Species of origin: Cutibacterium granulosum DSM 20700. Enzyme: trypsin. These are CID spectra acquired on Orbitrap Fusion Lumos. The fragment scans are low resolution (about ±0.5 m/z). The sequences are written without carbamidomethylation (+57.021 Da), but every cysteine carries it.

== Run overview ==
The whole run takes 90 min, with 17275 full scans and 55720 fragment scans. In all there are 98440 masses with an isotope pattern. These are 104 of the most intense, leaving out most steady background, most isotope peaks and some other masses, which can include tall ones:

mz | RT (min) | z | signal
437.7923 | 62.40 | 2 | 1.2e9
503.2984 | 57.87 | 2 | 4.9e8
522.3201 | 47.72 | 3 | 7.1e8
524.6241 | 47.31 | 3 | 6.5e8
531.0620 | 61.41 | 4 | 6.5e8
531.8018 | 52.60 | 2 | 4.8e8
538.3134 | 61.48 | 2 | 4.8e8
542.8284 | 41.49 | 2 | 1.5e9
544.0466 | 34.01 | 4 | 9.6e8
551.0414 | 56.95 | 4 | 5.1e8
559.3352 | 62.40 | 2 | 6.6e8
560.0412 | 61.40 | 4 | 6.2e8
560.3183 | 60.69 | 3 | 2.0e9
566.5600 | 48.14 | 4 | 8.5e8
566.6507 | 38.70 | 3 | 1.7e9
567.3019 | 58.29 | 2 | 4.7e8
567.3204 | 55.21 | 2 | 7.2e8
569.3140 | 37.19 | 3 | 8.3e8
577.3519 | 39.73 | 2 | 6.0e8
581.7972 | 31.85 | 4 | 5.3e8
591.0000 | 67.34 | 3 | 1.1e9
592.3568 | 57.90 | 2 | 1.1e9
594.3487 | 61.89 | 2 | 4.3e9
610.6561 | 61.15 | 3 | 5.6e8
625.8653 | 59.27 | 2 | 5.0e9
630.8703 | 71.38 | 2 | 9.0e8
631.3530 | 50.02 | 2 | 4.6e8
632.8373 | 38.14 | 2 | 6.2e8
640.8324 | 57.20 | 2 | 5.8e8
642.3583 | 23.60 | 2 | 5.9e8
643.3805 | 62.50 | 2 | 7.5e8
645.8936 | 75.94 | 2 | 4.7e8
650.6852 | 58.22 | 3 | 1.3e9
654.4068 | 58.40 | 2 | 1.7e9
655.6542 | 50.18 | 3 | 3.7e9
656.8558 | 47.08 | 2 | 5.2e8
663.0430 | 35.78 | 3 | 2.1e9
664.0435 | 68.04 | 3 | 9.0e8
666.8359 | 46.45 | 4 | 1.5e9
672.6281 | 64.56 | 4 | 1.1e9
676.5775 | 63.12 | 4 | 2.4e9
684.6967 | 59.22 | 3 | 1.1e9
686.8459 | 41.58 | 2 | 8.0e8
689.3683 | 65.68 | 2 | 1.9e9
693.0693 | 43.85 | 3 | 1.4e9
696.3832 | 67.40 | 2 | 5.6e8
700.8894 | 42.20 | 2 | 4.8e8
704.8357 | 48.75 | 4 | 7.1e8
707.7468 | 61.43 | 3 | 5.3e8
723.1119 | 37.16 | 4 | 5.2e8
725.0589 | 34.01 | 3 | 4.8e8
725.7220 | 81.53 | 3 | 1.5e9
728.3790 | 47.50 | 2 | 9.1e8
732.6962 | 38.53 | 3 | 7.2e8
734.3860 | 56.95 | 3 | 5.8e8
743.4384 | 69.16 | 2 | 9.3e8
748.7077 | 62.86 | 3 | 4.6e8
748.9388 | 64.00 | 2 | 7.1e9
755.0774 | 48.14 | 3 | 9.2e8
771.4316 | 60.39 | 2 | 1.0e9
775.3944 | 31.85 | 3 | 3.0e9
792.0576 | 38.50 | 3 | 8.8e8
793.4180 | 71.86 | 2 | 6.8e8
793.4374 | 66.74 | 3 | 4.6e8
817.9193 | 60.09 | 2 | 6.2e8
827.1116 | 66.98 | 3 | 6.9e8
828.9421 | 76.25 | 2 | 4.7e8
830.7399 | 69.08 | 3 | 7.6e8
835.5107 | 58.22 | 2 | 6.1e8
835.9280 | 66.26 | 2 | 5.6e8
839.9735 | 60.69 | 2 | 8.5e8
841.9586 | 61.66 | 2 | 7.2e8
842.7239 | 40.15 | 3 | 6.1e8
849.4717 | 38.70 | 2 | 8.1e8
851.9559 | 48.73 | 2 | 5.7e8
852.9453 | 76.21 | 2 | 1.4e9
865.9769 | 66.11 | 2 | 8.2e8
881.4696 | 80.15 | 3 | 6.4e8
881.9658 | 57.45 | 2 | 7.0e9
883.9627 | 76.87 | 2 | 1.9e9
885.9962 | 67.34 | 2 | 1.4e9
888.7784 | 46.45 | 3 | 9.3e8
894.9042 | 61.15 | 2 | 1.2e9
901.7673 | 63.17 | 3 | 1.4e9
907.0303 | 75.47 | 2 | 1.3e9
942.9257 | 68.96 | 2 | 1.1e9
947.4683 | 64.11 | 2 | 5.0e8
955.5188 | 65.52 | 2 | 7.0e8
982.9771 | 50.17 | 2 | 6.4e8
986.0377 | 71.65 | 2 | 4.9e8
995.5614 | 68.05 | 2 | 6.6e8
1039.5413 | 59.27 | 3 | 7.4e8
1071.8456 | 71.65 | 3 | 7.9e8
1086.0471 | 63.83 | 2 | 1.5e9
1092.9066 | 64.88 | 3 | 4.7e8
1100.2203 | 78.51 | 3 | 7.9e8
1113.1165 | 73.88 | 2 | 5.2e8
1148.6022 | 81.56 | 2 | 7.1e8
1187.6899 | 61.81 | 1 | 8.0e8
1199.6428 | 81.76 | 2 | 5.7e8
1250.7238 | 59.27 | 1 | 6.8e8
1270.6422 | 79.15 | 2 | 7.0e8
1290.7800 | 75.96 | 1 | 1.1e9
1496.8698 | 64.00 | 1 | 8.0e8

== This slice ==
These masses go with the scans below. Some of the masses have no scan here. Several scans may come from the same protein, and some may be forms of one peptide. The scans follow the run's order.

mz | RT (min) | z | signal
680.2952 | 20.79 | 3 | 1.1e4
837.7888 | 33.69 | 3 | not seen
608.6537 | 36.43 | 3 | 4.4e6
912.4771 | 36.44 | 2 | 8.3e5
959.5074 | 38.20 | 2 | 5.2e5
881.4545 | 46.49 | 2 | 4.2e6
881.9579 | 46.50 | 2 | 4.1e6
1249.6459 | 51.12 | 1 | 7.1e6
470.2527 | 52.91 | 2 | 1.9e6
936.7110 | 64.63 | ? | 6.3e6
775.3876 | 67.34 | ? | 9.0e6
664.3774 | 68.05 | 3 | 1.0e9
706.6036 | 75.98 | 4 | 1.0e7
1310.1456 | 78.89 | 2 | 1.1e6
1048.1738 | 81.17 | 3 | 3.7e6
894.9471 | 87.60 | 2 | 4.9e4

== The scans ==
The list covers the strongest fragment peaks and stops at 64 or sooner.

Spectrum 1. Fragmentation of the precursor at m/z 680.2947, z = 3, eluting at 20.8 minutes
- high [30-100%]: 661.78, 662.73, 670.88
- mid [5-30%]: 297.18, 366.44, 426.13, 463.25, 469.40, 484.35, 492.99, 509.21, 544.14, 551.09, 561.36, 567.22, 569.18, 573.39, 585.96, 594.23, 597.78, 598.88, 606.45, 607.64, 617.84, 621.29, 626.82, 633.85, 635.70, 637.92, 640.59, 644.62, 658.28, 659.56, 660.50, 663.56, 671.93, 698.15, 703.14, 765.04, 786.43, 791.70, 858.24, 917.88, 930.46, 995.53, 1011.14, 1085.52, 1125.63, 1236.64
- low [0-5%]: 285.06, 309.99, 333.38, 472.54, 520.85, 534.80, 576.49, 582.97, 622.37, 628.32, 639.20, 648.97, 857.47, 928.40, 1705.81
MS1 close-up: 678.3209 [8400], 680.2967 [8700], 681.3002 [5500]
Possible sequences: unknown

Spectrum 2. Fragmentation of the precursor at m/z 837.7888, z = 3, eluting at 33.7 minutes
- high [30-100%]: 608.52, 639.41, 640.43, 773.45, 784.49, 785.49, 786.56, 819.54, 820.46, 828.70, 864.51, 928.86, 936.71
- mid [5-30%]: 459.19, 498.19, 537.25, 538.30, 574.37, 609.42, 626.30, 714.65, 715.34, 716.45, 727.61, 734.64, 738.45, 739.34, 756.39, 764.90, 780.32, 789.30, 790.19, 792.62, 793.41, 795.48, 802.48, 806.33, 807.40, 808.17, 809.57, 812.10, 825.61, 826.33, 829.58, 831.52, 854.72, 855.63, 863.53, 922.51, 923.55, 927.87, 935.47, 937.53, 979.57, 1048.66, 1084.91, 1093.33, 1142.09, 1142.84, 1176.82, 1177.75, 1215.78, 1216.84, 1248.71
Possible sequences:
- QVVNLTNKWPDRHPADTHLLR selected as M+1 0.80
From: Amine oxidase domain-containing protein (L860_12805, A0A9X5LRW5), if the peptide is right
Annotation:
m/z 608.52: y10^2
m/z 639.41: y5
m/z 640.43: y5 iso1
m/z 714.65: y12^2
m/z 807.40: y13^2 or y7-18
m/z 825.61: y7
m/z 831.52: precursor-18^3
m/z 922.51: y8
m/z 923.55: y8 iso1
m/z 928.86: y15^2
m/z 936.71: b16^2
m/z 1142.09: y19^2
m/z 1215.78: y10

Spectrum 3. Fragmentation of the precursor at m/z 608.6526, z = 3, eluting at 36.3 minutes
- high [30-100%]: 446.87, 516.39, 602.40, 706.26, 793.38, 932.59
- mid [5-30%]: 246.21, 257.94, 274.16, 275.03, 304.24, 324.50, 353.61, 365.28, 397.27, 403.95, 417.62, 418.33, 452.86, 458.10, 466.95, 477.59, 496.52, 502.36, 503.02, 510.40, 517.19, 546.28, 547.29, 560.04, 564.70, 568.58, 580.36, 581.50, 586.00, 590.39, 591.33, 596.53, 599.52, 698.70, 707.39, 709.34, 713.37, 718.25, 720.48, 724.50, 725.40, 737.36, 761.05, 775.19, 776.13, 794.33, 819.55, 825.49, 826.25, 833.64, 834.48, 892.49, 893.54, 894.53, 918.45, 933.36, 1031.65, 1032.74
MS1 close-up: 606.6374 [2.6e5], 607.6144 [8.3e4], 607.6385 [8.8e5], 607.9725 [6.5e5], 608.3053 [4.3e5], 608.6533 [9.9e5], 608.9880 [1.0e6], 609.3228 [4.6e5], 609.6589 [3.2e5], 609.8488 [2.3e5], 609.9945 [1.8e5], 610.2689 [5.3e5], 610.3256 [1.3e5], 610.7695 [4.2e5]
Possible sequences:
- LTHLPTGIVVSCQNER 0.99
From: Peptide chain release factor 1 (H641_02003, U1GML3)
Annotation:
m/z 304.24: y2
m/z 397.27: y6^2
m/z 418.33: y3
m/z 446.87: y7^2
m/z 466.95: b9^2
m/z 496.52: y8^2
m/z 516.39: b10^2
m/z 546.28: y4
m/z 547.29: y4 iso1
m/z 560.04: b11^2
m/z 581.50: y10^2
m/z 706.26: y5
m/z 707.39: y5 iso1
m/z 720.48: b7
m/z 761.05: b14^2
m/z 793.38: y6
m/z 794.33: y6 iso1
m/z 825.49: b15^2
m/z 833.64: b8
m/z 834.48: b8 iso1
m/z 892.49: y7
m/z 893.54: y7 iso1
m/z 932.59: b9
m/z 1031.65: b10
m/z 1032.74: b10 iso1

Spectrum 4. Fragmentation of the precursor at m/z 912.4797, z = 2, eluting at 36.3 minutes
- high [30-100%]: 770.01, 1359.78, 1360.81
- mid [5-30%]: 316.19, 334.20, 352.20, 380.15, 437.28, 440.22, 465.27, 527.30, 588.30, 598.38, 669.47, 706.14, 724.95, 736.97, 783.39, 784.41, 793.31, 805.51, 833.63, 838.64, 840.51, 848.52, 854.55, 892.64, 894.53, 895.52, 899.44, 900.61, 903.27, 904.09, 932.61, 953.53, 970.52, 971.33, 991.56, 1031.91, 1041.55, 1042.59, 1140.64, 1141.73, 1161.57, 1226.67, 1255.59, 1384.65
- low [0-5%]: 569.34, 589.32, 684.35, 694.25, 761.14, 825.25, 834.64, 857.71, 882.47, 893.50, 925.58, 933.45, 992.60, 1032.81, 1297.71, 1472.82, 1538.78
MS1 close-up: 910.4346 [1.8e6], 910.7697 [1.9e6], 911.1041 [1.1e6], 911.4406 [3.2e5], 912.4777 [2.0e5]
The same neutral mass as scan 3, in a different charge state and at about the same time. The peaks in common include that scan's b8, b9, y5 and y6.
Possible sequences:
- LTHLPTGIVVSCQNER 0.99
From: Peptide chain release factor 1 (H641_02003, U1GML3)
Annotation:
m/z 334.20: b3-18
m/z 352.20: b3
m/z 437.28: a4
m/z 465.27: b4
m/z 706.14: y5
m/z 736.97: y13^2
m/z 793.31: y6
m/z 805.51: y14^2 or a8
m/z 833.63: b8
m/z 834.64: b8 iso1
m/z 903.27: precursor-18^2
m/z 932.61: b9
m/z 991.56: y8
m/z 992.60: y8 iso1
m/z 1161.57: y10
m/z 1359.78: y12
m/z 1360.81: y12 iso1
m/z 1472.82: y13

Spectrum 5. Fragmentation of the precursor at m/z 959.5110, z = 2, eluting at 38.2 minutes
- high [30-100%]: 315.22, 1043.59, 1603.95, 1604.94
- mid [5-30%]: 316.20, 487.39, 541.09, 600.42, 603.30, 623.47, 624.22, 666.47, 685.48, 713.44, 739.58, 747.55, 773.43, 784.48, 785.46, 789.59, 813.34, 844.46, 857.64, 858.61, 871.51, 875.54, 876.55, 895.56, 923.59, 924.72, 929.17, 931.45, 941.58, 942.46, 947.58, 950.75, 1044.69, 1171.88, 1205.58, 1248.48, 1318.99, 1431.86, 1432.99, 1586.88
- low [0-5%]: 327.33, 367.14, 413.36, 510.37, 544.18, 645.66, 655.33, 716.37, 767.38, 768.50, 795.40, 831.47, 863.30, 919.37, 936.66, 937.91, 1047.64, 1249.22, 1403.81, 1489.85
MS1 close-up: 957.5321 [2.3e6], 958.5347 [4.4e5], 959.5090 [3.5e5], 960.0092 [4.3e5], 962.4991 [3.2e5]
Possible sequences:
- RVVSGTIASGDQFIGDPAK 0.99
From: adenosylhomocysteine nucleosidase (L860_04570, A0A9X5LUD6)
Annotation:
m/z 315.22: y3
m/z 327.33: a3
m/z 413.36: y4-17
m/z 487.39: y5
m/z 685.48: a7
m/z 713.44: b7
m/z 747.55: y7
m/z 773.43: y16-18^2
m/z 784.48: b8
m/z 857.64: y8-18
m/z 858.61: y8-17
m/z 871.51: b9
m/z 875.54: y8
m/z 876.55: y8 iso1
m/z 950.75: precursor-18^2
m/z 1043.59: b11
m/z 1044.69: b11 iso1
m/z 1047.64: y10
m/z 1171.88: b12
m/z 1205.58: y12
m/z 1318.99: y13 or b13
m/z 1403.81: a14
m/z 1431.86: b14
m/z 1432.99: b14 iso1
m/z 1586.88: b16-17
m/z 1603.95: b16
m/z 1604.94: b16 iso1

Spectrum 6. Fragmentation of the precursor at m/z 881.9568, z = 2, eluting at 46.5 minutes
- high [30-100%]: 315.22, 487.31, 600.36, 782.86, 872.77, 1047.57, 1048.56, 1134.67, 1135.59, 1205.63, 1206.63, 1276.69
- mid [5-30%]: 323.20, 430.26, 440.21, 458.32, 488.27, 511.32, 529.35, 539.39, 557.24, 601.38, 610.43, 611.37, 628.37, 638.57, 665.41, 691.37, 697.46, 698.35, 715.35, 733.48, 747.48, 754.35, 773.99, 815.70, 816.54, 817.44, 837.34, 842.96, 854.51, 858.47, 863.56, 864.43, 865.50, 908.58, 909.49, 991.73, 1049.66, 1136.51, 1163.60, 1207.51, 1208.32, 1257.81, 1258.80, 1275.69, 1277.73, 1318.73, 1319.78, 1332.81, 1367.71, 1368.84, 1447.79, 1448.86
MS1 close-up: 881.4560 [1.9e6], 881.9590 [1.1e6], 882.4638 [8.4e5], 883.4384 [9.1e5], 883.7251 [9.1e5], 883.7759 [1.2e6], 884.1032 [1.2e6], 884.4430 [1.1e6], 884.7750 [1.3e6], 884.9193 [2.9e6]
Possible sequences:
- VVSGTIASGDQFIGDPAK selected as M+1 0.95
From: adenosylhomocysteine nucleosidase (L860_04570, A0A9X5LUD6)
Annotation:
m/z 315.22: y3
m/z 430.26: y4
m/z 487.31: y5
m/z 488.27: y5 iso1
m/z 529.35: a6
m/z 539.39: b6-18
m/z 557.24: b6
m/z 600.36: y6
m/z 601.38: y6 iso1
m/z 610.43: b7-18
m/z 628.37: b7
m/z 697.46: b8-18
m/z 715.35: b8
m/z 747.48: y7
m/z 782.86: y16^2
m/z 858.47: y8-17
m/z 872.77: precursor-18^2
m/z 1047.57: y10
m/z 1048.56: y10 iso1
m/z 1134.67: y11
m/z 1135.59: y11 iso1
m/z 1205.63: y12
m/z 1275.69: b13
m/z 1318.73: y13
m/z 1319.78: y13 iso1
m/z 1332.81: b14
m/z 1447.79: b15
m/z 1448.86: b15 iso1

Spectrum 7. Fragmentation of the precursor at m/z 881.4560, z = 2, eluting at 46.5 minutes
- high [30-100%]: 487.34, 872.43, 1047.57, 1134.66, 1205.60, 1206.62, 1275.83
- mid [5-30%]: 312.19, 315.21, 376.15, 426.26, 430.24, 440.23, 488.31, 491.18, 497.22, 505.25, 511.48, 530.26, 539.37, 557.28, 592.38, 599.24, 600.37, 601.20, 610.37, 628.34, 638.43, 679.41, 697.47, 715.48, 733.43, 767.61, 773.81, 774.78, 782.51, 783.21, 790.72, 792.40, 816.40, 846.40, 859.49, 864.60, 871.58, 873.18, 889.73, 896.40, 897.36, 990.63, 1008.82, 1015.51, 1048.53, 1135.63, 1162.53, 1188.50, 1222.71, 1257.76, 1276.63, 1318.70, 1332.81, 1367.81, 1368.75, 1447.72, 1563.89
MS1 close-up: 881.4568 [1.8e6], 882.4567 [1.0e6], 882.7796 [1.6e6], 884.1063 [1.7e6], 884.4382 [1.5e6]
Relative to scan 5, the neutral mass is about 156.11 Da lighter. Recurring here: that scan's y3, y5, y10 and y12. Moved by the same mass: that scan's b7 to 557.28 (b6 here), b8 to 628.34 (b7 here), b9 to 715.48 (b8 here), b12 to 1015.51 (b11 here), b14 to 1275.83 (b13 here).
Possible sequences:
- VVSGTIASGDQFIGDPAK 0.99
From: adenosylhomocysteine nucleosidase (L860_04570, A0A9X5LUD6)
Annotation:
m/z 315.21: y3
m/z 426.26: b5-18
m/z 430.24: y4
m/z 487.34: y5
m/z 488.31: y5 iso1
m/z 539.37: b6-18
m/z 557.28: b6
m/z 600.37: y6
m/z 601.20: y6 iso1
m/z 610.37: b7-18
m/z 628.34: b7
m/z 697.47: b8-18
m/z 715.48: b8
m/z 782.51: y16^2
m/z 859.49: a10
m/z 872.43: precursor-18^2
m/z 990.63: y9
m/z 1015.51: b11
m/z 1047.57: y10
m/z 1048.53: y10 iso1
m/z 1134.66: y11
m/z 1135.63: y11 iso1
m/z 1162.53: b12
m/z 1188.50: y12-17
m/z 1205.60: y12
m/z 1206.62: y12 iso1
m/z 1257.76: b13-18
m/z 1275.83: b13
m/z 1318.70: y13
m/z 1332.81: b14
m/z 1447.72: b15
m/z 1563.89: y16

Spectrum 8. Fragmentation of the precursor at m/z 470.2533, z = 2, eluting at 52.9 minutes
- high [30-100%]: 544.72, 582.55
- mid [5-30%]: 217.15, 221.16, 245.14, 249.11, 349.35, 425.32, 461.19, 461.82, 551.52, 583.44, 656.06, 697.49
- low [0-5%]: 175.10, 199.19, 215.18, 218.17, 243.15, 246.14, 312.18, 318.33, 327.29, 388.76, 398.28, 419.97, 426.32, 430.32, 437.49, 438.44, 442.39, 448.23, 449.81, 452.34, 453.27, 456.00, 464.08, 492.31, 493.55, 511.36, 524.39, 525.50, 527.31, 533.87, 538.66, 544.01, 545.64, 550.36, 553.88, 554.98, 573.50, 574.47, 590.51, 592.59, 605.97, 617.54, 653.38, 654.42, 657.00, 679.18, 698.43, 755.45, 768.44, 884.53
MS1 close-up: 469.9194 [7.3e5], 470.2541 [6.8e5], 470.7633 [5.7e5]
Possible sequences: no reliable match

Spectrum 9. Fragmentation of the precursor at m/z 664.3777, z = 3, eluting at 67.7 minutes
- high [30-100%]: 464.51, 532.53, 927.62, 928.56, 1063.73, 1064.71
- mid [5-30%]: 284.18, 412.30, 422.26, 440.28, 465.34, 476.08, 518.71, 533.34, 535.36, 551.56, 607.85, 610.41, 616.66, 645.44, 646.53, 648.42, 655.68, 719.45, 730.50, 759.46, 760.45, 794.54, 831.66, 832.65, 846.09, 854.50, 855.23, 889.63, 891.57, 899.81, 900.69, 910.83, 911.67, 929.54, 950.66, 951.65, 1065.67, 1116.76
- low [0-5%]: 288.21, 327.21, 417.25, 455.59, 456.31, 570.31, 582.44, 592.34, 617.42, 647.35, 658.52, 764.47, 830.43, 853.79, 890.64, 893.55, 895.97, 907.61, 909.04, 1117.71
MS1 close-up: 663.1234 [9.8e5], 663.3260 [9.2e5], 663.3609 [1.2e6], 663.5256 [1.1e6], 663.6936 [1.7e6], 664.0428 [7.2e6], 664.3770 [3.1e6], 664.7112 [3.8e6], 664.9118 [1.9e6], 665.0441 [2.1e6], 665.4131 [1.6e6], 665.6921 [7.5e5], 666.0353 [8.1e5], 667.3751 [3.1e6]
Possible sequences: no peptide assigned

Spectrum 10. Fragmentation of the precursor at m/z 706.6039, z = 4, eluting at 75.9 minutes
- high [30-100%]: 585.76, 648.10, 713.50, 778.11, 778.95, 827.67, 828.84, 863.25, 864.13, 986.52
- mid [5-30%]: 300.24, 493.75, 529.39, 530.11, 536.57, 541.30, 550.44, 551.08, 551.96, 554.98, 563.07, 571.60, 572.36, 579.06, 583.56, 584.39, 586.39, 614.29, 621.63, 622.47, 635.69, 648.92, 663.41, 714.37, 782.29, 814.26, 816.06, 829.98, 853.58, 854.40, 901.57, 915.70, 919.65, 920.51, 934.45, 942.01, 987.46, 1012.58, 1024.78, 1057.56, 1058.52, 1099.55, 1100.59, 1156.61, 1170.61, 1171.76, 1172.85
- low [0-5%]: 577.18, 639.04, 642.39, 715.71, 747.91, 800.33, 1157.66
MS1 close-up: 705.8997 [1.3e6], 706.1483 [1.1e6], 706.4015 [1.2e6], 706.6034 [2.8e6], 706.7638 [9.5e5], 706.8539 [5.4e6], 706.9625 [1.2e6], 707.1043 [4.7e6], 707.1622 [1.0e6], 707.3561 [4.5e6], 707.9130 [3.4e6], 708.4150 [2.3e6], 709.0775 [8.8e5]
Possible sequences:
- WIHDTFDALAVEMEGAALAQAASHLR 0.99
From: adenosylhomocysteine nucleosidase (L860_04570, A0A9X5LUD6)
Annotation:
m/z 300.24: b2
m/z 493.75: b8^2
m/z 550.44: b9^2
m/z 554.98: y11^2
m/z 583.56: y12^2 or y5
m/z 585.76: b10^2
m/z 635.69: b11^2
m/z 648.10: y13^2
m/z 713.50: y14^2
m/z 778.11: y15^2
m/z 800.33: b6
m/z 827.67: y16^2
m/z 853.58: y8
m/z 863.25: y17^2
m/z 919.65: y18^2
m/z 986.52: b8
m/z 987.46: b8 iso1
m/z 1099.55: b9
m/z 1100.59: b9 iso1
m/z 1156.61: b22^2
m/z 1170.61: b10
m/z 1171.76: b10 iso1

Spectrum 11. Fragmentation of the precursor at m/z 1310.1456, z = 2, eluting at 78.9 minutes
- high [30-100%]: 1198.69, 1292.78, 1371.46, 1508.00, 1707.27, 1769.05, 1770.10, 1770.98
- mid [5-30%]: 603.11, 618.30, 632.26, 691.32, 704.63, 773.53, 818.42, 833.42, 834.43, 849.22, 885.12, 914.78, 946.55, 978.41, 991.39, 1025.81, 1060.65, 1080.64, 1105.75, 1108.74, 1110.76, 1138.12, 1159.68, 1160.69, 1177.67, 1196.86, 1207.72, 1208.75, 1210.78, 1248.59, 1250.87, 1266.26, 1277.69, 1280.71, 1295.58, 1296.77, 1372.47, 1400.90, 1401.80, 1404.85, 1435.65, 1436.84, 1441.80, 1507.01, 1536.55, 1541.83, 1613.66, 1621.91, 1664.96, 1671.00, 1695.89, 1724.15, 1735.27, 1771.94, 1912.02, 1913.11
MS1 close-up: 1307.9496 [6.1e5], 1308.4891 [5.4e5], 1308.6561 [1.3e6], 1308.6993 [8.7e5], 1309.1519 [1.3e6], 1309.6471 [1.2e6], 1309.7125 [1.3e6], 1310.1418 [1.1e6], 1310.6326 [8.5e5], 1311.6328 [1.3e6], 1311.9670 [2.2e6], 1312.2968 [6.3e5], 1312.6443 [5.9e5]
Possible sequences: not identified

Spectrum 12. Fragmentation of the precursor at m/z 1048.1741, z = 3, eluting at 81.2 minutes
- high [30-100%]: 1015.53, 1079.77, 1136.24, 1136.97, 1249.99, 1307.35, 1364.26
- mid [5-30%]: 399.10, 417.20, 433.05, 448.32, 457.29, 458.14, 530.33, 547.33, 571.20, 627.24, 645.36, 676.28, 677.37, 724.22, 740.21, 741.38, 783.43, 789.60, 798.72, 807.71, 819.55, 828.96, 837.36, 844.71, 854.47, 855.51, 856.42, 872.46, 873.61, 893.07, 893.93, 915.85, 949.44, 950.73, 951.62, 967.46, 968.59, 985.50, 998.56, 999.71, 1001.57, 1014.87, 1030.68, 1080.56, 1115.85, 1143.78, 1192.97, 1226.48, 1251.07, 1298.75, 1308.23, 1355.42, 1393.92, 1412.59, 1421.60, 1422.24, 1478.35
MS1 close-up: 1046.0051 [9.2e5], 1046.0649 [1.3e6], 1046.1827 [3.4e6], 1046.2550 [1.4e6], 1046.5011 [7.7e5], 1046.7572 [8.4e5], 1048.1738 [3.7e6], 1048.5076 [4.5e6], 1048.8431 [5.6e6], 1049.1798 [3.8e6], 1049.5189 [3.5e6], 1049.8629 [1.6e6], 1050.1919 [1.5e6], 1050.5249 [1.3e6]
Possible sequences:
- STLDLDNLLEEDSTFYGDLFAHVVSWR 0.99
From: Transcription regulator of the Arc/MetJ class (L860_08920, A0A9X5R0M4)
Annotation:
m/z 417.20: b4
m/z 448.32: y3
m/z 530.33: b5
m/z 547.33: y4
m/z 627.24: b6-18
m/z 645.36: b6
m/z 741.38: b7-18
m/z 783.43: y6
m/z 854.47: y7
m/z 872.46: b8
m/z 873.61: b8 iso1
m/z 893.07: y15^2
m/z 950.73: y16^2
m/z 967.46: b9-18
m/z 968.59: b9-17
m/z 985.50: b9
m/z 1001.57: y8
m/z 1014.87: y17^2 or b18^2
m/z 1079.77: y18^2
m/z 1136.24: y19^2
m/z 1192.97: y20^2
m/z 1249.99: y21^2
m/z 1298.75: b23^2
m/z 1307.35: y22^2
m/z 1421.60: y24^2

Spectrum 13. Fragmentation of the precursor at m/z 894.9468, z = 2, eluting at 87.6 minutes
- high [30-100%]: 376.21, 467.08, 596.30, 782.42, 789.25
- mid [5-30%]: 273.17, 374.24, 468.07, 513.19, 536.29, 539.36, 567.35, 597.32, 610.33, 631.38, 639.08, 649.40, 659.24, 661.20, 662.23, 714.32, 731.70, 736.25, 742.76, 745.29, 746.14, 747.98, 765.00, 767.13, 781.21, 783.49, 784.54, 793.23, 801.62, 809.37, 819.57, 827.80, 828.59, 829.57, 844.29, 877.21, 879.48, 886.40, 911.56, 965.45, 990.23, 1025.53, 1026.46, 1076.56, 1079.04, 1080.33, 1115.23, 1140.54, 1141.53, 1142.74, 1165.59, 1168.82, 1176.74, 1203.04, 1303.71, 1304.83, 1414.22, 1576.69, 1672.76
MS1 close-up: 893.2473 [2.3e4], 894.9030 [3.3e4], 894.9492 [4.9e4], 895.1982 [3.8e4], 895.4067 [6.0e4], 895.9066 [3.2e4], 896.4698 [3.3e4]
Possible sequences:
- VGDRRPYPDHGYTQK 0.50
From: Transcription regulator of the Arc/MetJ class (L860_08920, A0A9X5R0M4), if the peptide is right
Annotation:
m/z 376.21: y3
m/z 539.36: y4
m/z 567.35: b5-17
m/z 596.30: y5
m/z 597.32: y5 iso1
m/z 844.29: b7
m/z 1165.59: a10
m/z 1672.76: y14-17

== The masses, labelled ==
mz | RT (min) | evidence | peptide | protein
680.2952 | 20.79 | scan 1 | unlabelled | -
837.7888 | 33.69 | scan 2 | QVVNLTNKWPDRHPADTHLLR selected as M+1 (uncertain) | Amine oxidase domain-containing protein (A0A9X5LRW5), if the peptide is right
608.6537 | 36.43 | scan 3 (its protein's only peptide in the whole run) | LTHLPTGIVVSCQNER | Peptide chain release factor 1 (U1GML3) (rests on one peptide)
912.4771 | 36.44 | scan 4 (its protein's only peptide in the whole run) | LTHLPTGIVVSCQNER | Peptide chain release factor 1 (U1GML3) (rests on one peptide)
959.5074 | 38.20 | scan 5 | RVVSGTIASGDQFIGDPAK | adenosylhomocysteine nucleosidase (A0A9X5LUD6)
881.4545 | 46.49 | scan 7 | VVSGTIASGDQFIGDPAK | adenosylhomocysteine nucleosidase (A0A9X5LUD6)
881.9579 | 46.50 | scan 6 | VVSGTIASGDQFIGDPAK selected as M+1 | adenosylhomocysteine nucleosidase (A0A9X5LUD6)
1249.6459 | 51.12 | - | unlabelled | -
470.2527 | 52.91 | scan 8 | unlabelled | -
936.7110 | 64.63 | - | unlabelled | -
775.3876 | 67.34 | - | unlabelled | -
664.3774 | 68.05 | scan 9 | unlabelled | -
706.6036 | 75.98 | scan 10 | WIHDTFDALAVEMEGAALAQAASHLR | adenosylhomocysteine nucleosidase (A0A9X5LUD6)
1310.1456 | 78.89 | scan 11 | unlabelled | -
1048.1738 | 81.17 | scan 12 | STLDLDNLLEEDSTFYGDLFAHVVSWR | Transcription regulator of the Arc/MetJ class (A0A9X5R0M4)
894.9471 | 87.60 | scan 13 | VGDRRPYPDHGYTQK (uncertain) | Transcription regulator of the Arc/MetJ class (A0A9X5R0M4), if the peptide is right

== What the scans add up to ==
- Scans 5, 6, 7 and 10: 3 peptides of adenosylhomocysteine nucleosidase (L860_04570, A0A9X5LUD6). These scans cover residues 135-153 and 156-181 of its 231 residues.